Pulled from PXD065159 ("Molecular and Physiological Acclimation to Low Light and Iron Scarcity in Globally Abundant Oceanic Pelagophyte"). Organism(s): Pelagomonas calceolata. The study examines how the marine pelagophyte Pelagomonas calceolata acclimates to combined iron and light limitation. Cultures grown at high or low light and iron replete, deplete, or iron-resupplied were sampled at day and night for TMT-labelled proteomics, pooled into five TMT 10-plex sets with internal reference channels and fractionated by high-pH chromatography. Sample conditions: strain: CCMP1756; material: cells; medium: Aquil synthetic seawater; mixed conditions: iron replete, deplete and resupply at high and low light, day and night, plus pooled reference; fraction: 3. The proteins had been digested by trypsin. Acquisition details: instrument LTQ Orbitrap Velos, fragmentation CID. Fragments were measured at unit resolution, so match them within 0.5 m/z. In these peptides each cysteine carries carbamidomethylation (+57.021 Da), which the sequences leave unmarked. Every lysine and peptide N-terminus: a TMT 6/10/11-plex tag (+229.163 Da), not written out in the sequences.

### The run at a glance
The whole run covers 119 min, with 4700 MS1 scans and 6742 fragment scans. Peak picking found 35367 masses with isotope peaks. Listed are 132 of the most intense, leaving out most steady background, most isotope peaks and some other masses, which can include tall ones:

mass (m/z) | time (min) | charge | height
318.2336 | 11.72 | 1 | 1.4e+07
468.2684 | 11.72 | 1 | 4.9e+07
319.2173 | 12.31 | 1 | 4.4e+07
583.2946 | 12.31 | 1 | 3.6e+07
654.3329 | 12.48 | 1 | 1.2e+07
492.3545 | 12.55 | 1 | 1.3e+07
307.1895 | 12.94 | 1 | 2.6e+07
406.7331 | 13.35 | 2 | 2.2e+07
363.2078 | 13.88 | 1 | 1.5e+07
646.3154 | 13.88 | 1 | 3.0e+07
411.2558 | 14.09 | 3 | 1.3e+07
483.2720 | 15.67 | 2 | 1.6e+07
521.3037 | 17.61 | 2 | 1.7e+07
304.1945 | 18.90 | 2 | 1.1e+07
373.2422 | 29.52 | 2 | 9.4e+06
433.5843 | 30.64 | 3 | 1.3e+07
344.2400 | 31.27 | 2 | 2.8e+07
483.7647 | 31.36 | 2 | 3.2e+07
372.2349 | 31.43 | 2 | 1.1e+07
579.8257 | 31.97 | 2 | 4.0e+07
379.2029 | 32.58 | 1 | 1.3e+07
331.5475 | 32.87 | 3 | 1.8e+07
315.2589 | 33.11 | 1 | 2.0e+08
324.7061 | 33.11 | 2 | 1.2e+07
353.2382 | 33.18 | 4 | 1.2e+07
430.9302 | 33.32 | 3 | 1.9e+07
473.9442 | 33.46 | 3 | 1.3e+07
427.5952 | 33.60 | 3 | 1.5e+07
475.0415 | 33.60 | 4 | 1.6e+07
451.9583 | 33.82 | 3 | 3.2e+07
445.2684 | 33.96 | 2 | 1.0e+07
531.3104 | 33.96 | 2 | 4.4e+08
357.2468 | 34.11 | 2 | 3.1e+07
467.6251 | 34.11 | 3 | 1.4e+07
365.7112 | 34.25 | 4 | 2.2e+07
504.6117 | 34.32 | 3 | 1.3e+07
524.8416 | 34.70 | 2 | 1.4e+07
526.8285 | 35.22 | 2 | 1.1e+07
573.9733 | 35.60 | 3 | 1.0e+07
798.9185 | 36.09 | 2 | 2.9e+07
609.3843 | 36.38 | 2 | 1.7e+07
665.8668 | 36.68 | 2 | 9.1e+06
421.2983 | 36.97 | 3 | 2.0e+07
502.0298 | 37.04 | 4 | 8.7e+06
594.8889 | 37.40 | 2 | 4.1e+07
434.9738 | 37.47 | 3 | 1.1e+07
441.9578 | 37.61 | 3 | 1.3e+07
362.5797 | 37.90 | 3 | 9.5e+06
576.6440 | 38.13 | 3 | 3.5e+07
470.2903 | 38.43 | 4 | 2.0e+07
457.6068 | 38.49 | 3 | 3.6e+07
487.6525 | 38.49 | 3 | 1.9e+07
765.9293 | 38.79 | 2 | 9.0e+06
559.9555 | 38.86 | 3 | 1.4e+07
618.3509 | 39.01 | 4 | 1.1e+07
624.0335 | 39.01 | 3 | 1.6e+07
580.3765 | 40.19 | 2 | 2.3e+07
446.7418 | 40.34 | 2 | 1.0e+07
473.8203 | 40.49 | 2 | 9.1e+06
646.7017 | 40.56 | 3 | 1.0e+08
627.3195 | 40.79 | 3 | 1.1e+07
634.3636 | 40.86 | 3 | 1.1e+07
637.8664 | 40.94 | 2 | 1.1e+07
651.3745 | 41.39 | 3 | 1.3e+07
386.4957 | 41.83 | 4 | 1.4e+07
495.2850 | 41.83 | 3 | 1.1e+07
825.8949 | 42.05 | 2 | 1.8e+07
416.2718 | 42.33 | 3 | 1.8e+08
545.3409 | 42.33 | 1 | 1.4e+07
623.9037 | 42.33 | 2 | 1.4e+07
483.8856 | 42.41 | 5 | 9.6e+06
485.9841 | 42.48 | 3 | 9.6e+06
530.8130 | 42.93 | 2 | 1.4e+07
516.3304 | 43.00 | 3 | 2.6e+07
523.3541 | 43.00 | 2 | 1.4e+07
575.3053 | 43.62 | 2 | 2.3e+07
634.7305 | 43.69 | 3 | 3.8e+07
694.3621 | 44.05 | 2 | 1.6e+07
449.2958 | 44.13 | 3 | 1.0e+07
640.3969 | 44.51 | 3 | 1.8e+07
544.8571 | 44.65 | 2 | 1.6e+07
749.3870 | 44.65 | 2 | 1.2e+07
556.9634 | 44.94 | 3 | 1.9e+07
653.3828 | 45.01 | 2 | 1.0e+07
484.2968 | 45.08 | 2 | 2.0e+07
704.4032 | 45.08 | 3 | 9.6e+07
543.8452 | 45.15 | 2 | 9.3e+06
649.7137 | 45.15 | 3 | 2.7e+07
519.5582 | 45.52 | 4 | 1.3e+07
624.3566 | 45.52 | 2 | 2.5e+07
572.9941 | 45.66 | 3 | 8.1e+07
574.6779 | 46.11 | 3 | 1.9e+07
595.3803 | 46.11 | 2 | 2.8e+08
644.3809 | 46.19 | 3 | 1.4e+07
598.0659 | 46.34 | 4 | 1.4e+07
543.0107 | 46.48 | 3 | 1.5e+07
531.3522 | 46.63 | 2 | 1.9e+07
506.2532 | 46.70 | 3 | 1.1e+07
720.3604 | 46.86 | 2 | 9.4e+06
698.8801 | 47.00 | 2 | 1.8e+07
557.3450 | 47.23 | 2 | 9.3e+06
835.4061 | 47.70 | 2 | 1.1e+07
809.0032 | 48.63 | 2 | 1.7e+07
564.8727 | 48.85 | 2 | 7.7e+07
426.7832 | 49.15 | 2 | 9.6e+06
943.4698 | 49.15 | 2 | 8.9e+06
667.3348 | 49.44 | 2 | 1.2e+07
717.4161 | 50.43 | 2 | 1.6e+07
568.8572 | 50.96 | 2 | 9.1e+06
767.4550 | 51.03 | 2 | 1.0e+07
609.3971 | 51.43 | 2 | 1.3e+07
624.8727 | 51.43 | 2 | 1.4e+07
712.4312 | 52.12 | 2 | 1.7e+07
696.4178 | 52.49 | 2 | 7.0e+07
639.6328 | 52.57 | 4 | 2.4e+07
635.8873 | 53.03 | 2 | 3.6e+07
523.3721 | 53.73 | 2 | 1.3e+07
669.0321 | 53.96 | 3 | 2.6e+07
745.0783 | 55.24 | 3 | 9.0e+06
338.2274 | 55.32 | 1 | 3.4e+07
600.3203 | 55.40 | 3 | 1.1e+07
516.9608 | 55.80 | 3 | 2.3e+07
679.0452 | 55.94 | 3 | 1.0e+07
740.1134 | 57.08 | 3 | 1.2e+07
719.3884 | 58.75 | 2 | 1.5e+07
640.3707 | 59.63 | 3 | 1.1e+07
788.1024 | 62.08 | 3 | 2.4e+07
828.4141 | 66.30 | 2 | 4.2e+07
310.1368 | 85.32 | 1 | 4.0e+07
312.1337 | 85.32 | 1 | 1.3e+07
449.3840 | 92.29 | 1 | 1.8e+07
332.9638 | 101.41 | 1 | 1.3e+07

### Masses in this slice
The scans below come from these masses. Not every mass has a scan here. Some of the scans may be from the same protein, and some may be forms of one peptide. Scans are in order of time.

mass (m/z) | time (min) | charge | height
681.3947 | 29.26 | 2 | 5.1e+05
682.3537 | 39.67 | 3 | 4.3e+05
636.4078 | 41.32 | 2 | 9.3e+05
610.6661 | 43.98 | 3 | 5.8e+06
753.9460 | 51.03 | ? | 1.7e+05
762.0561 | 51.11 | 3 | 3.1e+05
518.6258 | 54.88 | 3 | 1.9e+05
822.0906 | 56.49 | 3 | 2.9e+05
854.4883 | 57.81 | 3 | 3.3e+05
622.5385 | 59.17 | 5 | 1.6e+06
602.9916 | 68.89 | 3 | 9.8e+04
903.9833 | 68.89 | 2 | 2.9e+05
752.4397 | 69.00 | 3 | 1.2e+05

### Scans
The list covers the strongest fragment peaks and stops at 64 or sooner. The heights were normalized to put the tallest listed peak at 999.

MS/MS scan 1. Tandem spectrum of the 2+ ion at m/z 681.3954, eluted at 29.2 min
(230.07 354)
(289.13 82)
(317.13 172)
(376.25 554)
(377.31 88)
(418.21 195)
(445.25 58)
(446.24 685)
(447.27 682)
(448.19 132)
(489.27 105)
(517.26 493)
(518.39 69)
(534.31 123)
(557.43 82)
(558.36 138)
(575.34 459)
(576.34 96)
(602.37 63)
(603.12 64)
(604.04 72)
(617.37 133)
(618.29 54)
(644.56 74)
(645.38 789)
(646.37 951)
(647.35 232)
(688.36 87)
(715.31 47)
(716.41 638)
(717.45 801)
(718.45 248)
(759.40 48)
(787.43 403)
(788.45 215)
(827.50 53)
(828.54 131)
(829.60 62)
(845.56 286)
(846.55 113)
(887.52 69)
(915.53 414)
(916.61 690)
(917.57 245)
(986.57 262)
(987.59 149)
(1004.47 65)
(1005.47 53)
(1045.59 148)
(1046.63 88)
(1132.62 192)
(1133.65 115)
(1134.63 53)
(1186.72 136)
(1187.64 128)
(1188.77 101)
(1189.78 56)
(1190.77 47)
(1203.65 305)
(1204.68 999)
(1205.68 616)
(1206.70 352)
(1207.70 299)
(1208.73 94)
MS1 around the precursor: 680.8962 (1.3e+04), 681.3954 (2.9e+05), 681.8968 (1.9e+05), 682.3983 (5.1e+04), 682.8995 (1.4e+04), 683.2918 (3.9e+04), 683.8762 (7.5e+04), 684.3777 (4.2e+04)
Peak labels: {"y1+": 376.25, "y3+": 575.34, "y4+": 646.37, "y5+": 717.45, "y6+": 845.56, "y7+": 916.61, "y8+": 1045.59, "b1+": 317.13, "b2+": 446.24, "b3+": 517.26, "b4+": 645.38, "b5+": 716.41, "b6+": 787.43, "b7+": 915.53, "b8+": 986.57, "y3-H2O+": 557.43, "y3-NH3+": 558.36, "y6-H2O+": 827.50, "y6-NH3+": 828.54, "a1+": 289.13, "a2+": 418.21, "a3+": 489.27, "a4+": 617.37, "a5+": 688.36, "a6+": 759.40, "a7+": 887.52, "y1+ 13C": 377.31, "b3+ 13C": 518.39, "y3+ 13C": 576.34, "y4+ 13C": 647.35, "y5+ 13C": 718.45, "b6+ 13C": 788.45, "y6-NH3+ 13C": 829.60, "y6+ 13C": 846.55, "y7+ 13C": 917.57, "b8+ 13C": 987.59, "y8+ 13C": 1046.63}
Putative peptide: SEAQAAQAK
ID confidence: almost certain, 99%
Lower-ranked matches: none in contention

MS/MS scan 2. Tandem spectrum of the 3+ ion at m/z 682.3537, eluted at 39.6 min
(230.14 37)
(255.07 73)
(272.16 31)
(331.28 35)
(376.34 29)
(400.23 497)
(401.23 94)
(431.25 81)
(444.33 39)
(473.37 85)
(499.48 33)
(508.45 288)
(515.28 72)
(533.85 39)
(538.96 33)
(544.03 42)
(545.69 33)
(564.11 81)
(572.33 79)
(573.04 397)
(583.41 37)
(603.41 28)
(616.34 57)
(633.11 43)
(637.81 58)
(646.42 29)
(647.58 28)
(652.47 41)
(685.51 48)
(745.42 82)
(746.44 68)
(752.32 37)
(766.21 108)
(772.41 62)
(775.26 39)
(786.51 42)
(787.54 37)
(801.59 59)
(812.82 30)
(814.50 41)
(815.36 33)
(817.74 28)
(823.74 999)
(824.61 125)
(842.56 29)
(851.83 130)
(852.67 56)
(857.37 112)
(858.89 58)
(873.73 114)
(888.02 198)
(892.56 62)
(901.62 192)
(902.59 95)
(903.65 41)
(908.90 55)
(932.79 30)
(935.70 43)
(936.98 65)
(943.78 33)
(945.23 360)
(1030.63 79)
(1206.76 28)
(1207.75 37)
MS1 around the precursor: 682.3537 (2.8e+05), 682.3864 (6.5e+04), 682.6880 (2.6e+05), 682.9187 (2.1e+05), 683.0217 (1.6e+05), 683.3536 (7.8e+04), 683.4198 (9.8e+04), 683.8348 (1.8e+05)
Peak labels: {"y2+": 272.16, "y4+": 400.23, "y5+": 515.28, "y7+": 772.41, "y9++": 508.45, "y10++": 573.04, "y14++": 801.59, "b1+": 331.28, "b2+": 444.33, "b4+": 685.51, "b5+": 786.51, "b6+": 901.62, "b7+": 1030.63, "b11++": 766.21, "b12++": 823.74, "b13++": 851.83, "y10-H2O++ or y10-NH3++": 564.11, "y4+ 13C": 401.23, "b6+ 13C": 902.59}
Putative peptide: TIQLTDESRQEDGAPR
ID confidence: almost certain, 99%
Lower-ranked matches: none in contention

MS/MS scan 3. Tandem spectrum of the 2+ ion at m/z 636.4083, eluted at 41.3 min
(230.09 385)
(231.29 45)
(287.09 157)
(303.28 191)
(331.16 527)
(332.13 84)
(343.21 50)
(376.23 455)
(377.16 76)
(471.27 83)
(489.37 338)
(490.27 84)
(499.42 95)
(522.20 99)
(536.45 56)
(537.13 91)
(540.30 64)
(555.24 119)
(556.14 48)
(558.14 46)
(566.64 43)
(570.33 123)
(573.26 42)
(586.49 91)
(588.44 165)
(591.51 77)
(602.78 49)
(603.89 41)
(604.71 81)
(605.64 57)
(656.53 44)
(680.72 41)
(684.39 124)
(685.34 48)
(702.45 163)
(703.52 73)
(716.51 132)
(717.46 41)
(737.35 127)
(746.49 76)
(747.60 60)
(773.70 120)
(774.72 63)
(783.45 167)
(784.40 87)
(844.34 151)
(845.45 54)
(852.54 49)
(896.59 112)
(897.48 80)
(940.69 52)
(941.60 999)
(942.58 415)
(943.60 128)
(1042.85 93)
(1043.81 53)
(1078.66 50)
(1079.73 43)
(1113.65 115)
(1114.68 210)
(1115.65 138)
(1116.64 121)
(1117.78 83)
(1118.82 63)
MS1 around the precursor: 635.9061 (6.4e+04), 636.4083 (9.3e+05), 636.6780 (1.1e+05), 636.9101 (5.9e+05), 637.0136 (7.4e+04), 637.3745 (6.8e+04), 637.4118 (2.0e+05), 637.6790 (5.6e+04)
Peak labels: {"y1+": 376.23, "y2+": 489.37, "y3+": 588.44, "y4+": 702.45, "y7+": 941.60, "b1+": 331.16, "b3+": 499.42, "b4+": 570.33, "b5+": 684.39, "b6+": 783.45, "b7+": 896.59, "a1+": 303.28, "y1+ 13C": 377.16, "y2+ 13C": 490.27, "b5+ 13C": 685.34, "y4+ 13C": 703.52, "b6+ 13C": 784.40, "b7+ 13C": 897.48, "y7+ 13C": 942.58}
Putative peptide: TPAANVIK
ID confidence: almost certain, 99%
Lower-ranked matches: none in contention

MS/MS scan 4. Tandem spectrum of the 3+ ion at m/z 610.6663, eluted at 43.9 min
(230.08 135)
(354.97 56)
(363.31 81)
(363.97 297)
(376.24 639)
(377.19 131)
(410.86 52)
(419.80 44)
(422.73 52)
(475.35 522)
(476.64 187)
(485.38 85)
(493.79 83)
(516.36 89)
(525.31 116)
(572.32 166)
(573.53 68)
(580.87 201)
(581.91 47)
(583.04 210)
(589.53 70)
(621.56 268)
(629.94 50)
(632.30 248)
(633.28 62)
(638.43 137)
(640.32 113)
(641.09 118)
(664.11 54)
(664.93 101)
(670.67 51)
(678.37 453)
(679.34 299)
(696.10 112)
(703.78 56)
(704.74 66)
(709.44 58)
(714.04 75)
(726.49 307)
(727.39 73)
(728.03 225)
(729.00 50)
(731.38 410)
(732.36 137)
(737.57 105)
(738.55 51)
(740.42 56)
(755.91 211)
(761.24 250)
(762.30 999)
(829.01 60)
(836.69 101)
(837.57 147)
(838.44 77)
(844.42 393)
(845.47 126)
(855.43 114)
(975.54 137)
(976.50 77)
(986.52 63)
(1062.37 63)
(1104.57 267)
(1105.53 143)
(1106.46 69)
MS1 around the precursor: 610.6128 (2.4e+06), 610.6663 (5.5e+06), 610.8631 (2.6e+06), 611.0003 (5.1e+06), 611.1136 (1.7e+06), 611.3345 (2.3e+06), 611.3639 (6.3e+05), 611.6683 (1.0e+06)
Peak labels: {"y1+": 376.24, "y2+": 475.35, "y3+": 589.53, "y4+": 726.49, "y4++": 363.97, "y5+": 855.43, "y6+": 986.52, "y6++": 493.79, "b4+": 632.30, "b5+": 731.38, "b6+": 844.42, "b6++": 422.73, "b7+": 975.54, "b8+": 1104.57, "b9++": 621.56, "b10++": 678.37, "b11++": 728.03, "y3-NH3+": 572.32, "y4-NH3+": 709.44, "y5-H2O+": 837.57, "y1+ 13C": 377.19, "b4+ 13C": 633.28, "y4+ 13C": 727.39, "b5+ 13C": 732.36, "b6+ 13C": 845.47, "b7+ 13C": 976.50, "b8+ 13C": 1105.53}
Putative peptide: DTGEVLMEHNVK
ID confidence: almost certain, 99%
Lower-ranked matches: none in contention

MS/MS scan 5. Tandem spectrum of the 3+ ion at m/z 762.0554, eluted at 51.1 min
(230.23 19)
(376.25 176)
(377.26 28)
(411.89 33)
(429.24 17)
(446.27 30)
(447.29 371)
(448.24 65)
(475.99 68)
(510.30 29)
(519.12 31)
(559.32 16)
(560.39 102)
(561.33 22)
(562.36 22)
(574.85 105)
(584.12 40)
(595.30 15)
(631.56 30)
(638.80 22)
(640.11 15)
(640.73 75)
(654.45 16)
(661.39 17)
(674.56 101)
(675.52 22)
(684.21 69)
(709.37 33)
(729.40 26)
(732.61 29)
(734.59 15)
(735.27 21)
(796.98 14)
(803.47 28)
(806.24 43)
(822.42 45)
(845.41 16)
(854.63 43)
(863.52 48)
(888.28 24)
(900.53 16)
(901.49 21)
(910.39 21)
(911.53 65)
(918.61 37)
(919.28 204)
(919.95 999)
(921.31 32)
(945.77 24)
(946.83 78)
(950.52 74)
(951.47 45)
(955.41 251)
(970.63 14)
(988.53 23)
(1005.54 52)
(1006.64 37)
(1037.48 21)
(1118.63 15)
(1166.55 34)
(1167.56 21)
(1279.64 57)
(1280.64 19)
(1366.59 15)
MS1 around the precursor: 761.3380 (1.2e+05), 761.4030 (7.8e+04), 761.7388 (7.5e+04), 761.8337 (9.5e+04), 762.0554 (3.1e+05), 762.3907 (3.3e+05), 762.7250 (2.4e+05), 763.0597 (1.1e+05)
Peak labels: {"y1+": 376.25, "y2+": 447.29, "y3+": 560.39, "y4+": 674.56, "y5+": 803.47, "y6+": 918.61, "y7+": 1005.54, "y8+": 1118.63, "b3+": 595.30, "b5+": 709.37, "b6+": 822.42, "b7+": 950.52, "b8+": 1037.48, "b9+": 1166.55, "b10+": 1279.64, "b11+": 1366.59, "b16++": 955.41, "y6-NH3+": 901.49, "y7-NH3+": 988.53, "b8-H2O++": 510.30, "b9-H2O++": 574.85, "y15++ or b15++": 919.28, "y1+ 13C": 377.26, "y3+ 13C": 561.33, "y4+ 13C": 675.52, "b7+ 13C": 951.47, "y7+ 13C": 1006.64, "b9+ 13C": 1167.56, "b10+ 13C": 1280.64}
Putative peptide: AM(+15.99)M(+15.99)GGLQSELSDENLAK
ID confidence: almost certain, 99%
Lower-ranked matches: none in contention

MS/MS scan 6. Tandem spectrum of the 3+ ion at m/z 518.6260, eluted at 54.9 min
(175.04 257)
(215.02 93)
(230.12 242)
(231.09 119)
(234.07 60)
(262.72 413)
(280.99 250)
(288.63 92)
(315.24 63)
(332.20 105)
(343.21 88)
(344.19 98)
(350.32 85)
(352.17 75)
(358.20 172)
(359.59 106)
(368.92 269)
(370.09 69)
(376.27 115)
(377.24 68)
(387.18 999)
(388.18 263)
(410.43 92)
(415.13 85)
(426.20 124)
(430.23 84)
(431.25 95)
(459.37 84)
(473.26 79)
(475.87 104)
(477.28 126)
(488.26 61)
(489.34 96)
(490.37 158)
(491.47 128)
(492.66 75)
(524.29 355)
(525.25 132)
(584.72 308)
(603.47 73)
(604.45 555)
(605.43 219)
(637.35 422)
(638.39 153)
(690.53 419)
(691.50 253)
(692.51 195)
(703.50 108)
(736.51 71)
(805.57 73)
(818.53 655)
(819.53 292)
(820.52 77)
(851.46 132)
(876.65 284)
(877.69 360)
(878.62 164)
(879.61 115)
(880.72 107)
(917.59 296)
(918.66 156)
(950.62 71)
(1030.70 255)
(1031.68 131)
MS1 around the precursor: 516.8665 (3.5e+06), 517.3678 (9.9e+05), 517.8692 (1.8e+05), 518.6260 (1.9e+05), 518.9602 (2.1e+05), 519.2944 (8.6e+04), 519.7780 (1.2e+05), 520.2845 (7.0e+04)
Peak labels: {"y1+": 175.04, "y3+": 387.18, "y4+": 524.29, "y4++": 262.72, "y5+": 637.35, "y6+": 736.51, "y6++": 368.92, "y7+": 851.46, "y7++": 426.20, "y8+": 950.62, "y8++": 475.87, "b1+": 358.20, "b3+": 604.45, "b4+": 703.50, "b5+": 818.53, "b6+": 917.59, "b6++": 459.37, "b7+": 1030.70, "b8++": 584.72, "b10++": 690.53, "b2-NH3+": 488.26, "a2+": 477.28, "y3+ 13C": 388.18, "b3+ 13C": 605.43, "y5+ 13C": 638.39, "b5+ 13C": 819.53, "b6+ 13C": 918.66, "b7+ 13C": 1031.68}
Putative peptide: QFVVDVLHPDR
ID confidence: almost certain, 99%
Lower-ranked matches: none in contention

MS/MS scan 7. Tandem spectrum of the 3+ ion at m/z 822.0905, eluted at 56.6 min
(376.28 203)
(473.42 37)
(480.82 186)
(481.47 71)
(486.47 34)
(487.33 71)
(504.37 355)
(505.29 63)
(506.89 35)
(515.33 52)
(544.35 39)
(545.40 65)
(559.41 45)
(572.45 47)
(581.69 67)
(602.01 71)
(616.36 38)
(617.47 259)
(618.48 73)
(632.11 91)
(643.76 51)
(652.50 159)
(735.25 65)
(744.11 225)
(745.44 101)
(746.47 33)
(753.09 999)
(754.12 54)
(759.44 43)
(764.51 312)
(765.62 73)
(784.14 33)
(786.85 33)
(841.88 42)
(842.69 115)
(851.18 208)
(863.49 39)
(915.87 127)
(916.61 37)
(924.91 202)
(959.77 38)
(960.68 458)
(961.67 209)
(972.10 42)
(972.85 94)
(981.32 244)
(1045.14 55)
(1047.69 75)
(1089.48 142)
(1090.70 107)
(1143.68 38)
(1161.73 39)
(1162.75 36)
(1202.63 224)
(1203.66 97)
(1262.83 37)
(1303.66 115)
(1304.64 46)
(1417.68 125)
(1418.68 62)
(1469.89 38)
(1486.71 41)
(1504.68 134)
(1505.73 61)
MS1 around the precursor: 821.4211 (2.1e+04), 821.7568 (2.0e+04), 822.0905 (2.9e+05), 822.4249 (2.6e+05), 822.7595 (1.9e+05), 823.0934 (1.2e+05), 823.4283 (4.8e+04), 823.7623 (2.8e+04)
Peak labels: {"y1+": 376.28, "y2+": 504.37, "y3+": 617.47, "y4+": 764.51, "y5+": 863.49, "y6+": 960.68, "y6++": 480.82, "y7+": 1047.69, "y8+": 1161.73, "y9+": 1262.83, "y9++": 632.11, "b3+": 559.41, "b4+": 616.36, "b5+": 745.44, "b9+": 1089.48, "b9++": 545.40, "b10+": 1202.63, "b10++": 602.01, "b11+": 1303.66, "b11++": 652.50, "b12+": 1417.68, "b13+": 1504.68, "b13++": 753.09, "b15++": 851.18, "b17++": 981.32, "b18++": 1045.14, "y2-NH3+": 487.33, "y8-H2O+": 1143.68, "b13-H2O+": 1486.71, "b13-H2O++": 744.11, "b17-H2O++": 972.10, "y15++ or b16++": 924.91, "y2+ 13C": 505.29, "y3+ 13C": 618.48, "y4+ 13C": 765.62, "y6+ 13C": 961.67, "y8+ 13C": 1162.75, "b10+ 13C": 1203.66, "b11+ 13C": 1304.64, "b12+ 13C": 1418.68, "b13+ 13C": 1505.73}
Putative peptide: AEEGEGGDDITNSPVFLQK
ID confidence: almost certain, 99%
Lower-ranked matches: none in contention

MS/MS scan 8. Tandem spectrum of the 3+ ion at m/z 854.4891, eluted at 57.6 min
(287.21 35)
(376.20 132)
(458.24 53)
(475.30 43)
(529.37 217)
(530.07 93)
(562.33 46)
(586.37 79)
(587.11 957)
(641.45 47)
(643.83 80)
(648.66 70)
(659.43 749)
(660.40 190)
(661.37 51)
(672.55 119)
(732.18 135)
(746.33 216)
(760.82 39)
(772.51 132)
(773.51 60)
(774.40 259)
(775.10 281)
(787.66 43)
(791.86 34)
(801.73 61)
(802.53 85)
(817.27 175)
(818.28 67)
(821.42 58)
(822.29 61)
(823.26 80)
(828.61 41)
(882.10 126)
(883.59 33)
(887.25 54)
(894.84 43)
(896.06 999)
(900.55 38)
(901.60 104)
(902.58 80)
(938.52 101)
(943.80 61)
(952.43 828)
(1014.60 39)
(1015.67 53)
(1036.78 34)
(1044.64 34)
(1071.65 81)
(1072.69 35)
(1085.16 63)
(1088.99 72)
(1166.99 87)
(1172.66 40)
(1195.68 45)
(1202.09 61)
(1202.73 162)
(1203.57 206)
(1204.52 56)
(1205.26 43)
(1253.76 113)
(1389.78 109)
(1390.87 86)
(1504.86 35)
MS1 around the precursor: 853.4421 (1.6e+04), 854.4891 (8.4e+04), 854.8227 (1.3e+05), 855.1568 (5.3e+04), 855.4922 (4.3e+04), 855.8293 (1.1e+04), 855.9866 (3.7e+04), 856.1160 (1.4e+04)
Peak labels: {"y1+": 376.20, "y2+": 475.30, "y3+": 562.33, "y4+": 659.43, "y5+": 772.51, "y6+": 901.60, "y7+": 1014.60, "y8+": 1071.65, "y12+": 1389.78, "y13+": 1504.86, "b1+": 287.21, "b6++": 529.37, "b7+": 1172.66, "b7++": 587.11, "b9++": 643.83, "b10++": 672.55, "b11++": 746.33, "b12++": 774.40, "b15++": 952.43, "y2-NH3+": 458.24, "y4-H2O+": 641.45, "y6-H2O+": 883.59, "y4+ 13C": 660.40, "y5+ 13C": 773.51, "y8+ 13C": 1072.69, "y12+ 13C": 1390.87}
Putative peptide: GVAQKDDGGGFGIELPSVK
ID confidence: almost certain, 99%
Lower-ranked matches: none in contention

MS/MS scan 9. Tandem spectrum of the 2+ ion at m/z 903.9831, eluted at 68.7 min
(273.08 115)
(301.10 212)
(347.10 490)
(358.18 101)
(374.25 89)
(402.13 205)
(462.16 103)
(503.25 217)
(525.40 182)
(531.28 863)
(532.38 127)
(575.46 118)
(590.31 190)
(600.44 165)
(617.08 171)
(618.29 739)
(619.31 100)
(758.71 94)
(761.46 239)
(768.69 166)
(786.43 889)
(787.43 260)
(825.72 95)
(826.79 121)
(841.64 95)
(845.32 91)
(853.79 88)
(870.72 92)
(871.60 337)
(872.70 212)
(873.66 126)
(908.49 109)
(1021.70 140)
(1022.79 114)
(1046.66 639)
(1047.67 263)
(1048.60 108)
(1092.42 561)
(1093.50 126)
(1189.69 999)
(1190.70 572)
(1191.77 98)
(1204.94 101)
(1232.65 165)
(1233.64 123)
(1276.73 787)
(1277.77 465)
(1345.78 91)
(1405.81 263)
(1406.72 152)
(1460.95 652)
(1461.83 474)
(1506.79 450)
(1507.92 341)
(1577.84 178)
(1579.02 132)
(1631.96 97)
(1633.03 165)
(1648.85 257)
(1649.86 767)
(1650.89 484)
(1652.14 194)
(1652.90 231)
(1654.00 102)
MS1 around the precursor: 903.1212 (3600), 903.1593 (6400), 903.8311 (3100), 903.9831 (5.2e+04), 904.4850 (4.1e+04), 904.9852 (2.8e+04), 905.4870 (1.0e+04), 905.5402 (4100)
Peak labels: {"y3+": 347.10, "y4+": 462.16, "y5+": 575.46, "y6+": 761.46, "y7+": 908.49, "y8+": 1021.70, "y9+": 1092.42, "y10+": 1189.69, "y11+": 1276.73, "y12+": 1405.81, "y13+": 1506.79, "b1+": 301.10, "b2+": 402.13, "b3+": 531.28, "b4+": 618.29, "b6+": 786.43, "b8+": 1046.66, "b9+": 1232.65, "b10+": 1345.78, "b11+": 1460.95, "b13+": 1633.03, "b4-H2O+": 600.44, "a1+": 273.08, "a2+": 374.25, "a3+": 503.25, "a4+": 590.31, "b3+ 13C": 532.38, "b4+ 13C": 619.31, "b6+ 13C": 787.43, "y8+ 13C": 1022.79, "b8+ 13C": 1047.67, "y9+ 13C": 1093.50, "y10+ 13C": 1190.70, "b9+ 13C": 1233.64, "y11+ 13C": 1277.77, "y12+ 13C": 1406.72, "b11+ 13C": 1461.83, "y13+ 13C": 1507.92}
Putative peptide: ATESPAIFWLDATR
ID confidence: almost certain, 99%
Lower-ranked matches: none in contention

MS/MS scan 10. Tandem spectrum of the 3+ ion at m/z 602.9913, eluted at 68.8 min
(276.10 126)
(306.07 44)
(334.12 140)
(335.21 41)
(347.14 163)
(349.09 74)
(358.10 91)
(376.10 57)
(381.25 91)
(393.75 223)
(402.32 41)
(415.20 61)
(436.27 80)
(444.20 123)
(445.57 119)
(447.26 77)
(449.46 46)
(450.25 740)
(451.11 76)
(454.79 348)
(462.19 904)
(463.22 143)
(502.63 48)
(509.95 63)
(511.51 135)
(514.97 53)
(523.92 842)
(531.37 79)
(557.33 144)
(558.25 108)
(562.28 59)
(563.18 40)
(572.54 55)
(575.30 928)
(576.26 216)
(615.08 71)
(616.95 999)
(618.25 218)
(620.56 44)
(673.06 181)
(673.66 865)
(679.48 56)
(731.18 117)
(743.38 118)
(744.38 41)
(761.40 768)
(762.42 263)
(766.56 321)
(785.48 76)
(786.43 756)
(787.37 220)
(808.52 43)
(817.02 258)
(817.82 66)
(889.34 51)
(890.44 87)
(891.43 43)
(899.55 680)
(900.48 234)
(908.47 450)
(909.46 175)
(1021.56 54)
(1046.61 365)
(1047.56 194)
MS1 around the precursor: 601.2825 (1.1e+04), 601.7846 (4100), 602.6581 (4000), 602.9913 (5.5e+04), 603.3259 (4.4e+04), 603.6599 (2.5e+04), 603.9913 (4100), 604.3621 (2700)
The same neutral mass as scan 9, at another charge and at about the same time. Recurring here: scan 9's b6+, b8+, y3+, y4+, y5+, y6+, y7+ and y8+.
Peak labels: {"y2+": 276.10, "y3+": 347.14, "y4+": 462.19, "y5+": 575.30, "y6+": 761.40, "y6++": 381.25, "y7+": 908.47, "y7++": 454.79, "y8+": 1021.56, "y8++": 511.51, "b2+": 402.32, "b3+": 531.37, "b4+": 618.25, "b6+": 786.43, "b6++": 393.75, "b7+": 899.55, "b7++": 450.25, "b8+": 1046.61, "b8++": 523.92, "b9++": 616.95, "b10++": 673.66, "b11++": 731.18, "b12++": 766.56, "b13++": 817.02, "y4-H2O+": 444.20, "y5-H2O+": 557.33, "y6-H2O+": 743.38, "y7-H2O+": 890.44, "b8-H2O++": 514.97, "y4+ 13C": 463.22, "y5+ 13C": 576.26, "y6+ 13C": 762.42, "b6+ 13C": 787.37, "b7+ 13C": 900.48, "y7+ 13C": 909.46, "b8+ 13C": 1047.56}
Putative peptide: ATESPAIFWLDATR
ID confidence: almost certain, 99%
Lower-ranked matches: none in contention

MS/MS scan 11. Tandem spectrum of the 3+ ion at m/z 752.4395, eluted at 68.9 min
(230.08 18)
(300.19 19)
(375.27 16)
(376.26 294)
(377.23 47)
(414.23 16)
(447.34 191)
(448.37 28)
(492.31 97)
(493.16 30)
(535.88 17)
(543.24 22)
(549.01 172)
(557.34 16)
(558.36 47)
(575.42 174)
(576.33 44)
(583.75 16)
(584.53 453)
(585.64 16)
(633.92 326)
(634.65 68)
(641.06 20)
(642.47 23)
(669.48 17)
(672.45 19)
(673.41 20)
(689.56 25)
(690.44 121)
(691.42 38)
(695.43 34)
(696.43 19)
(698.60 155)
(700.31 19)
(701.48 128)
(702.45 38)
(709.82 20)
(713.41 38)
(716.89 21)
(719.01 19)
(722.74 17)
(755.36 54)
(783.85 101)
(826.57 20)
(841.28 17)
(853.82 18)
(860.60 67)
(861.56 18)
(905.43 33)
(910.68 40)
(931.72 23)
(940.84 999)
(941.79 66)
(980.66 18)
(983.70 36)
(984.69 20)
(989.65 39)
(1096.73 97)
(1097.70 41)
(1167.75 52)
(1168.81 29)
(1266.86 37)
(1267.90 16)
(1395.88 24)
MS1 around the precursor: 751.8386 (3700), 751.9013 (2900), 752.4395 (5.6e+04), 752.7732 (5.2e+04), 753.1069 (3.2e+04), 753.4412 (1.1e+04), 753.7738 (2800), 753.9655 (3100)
Peak labels: {"y1+": 376.26, "y2+": 447.34, "y3+": 575.42, "y4+": 690.44, "y6+": 860.60, "y7+": 989.65, "b5+": 701.48, "b8+": 983.70, "b8++": 492.31, "b9+": 1096.73, "b9++": 549.01, "b10+": 1167.75, "b10++": 584.53, "b11+": 1266.86, "b11++": 633.92, "b12+": 1395.88, "b12++": 698.60, "b14++": 783.85, "b17++": 940.84, "y3-NH3+": 558.36, "b12-H2O++": 689.56, "b17-H2O++": 931.72, "y1+ 13C": 377.23, "y2+ 13C": 448.37, "y3+ 13C": 576.33, "y4+ 13C": 691.42, "b5+ 13C": 702.45, "y6+ 13C": 861.56, "b8+ 13C": 984.69, "b9+ 13C": 1097.70, "b10+ 13C": 1168.81, "b11+ 13C": 1267.90}
Putative peptide: GLSTLPNAIAVELGDQAK
ID confidence: almost certain, 99%
Lower-ranked matches: none in contention

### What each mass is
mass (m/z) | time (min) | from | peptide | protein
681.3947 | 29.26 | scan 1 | SEAQAAQAK | GRIP domain-containing protein (A0A7S4A3B2)
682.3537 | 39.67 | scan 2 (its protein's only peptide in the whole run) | TIQLTDESRQEDGAPR | 1-alkyl-2-acetylglycerophosphocholine esterase (A0A8J2SQB1) (rests on one peptide)
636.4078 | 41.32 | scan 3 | TPAANVIK | EF-hand domain-containing protein (A0A7S3ZVW3)
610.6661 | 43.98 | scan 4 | DTGEVLMEHNVK | EF-hand domain-containing protein (A0A7S3ZVW3)
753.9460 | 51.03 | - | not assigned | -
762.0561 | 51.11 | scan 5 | AM(+15.99)M(+15.99)GGLQSELSDENLAK | Uncharacterized protein (A0A7S4E7A7)
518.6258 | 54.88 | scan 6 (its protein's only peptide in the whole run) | QFVVDVLHPDR | 40S ribosomal protein S24 (A0A8J2WEF7) (rests on one peptide)
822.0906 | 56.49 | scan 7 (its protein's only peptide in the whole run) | AEEGEGGDDITNSPVFLQK | GrpE protein homolog (A0A8J2S5X4) (rests on one peptide)
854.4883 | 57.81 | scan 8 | GVAQKDDGGGFGIELPSVK | Uncharacterized protein (A0A7S4E7A7)
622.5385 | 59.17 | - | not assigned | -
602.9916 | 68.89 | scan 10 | ATESPAIFWLDATR | EF-hand domain-containing protein (A0A7S3ZVW3)
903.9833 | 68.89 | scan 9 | ATESPAIFWLDATR | EF-hand domain-containing protein (A0A7S3ZVW3)
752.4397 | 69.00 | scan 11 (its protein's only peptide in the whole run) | GLSTLPNAIAVELGDQAK | Protoporphyrinogen oxidase (A0A7S4A5K4) (rests on one peptide)

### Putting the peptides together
- Scans 3, 4, 9 and 10: 3 peptides of EF-hand domain-containing protein (PCAL00307_LOCUS11139, A0A7S3ZVW3). These scans cover residues 205-212, 581-592 and 620-633 of its 898 residues.
- Scans 5 and 8: 2 peptides of Uncharacterized protein (PCAL00307_LOCUS10123, A0A7S4E7A7). These scans cover residues 76-92 and 95-113 of its 246 residues.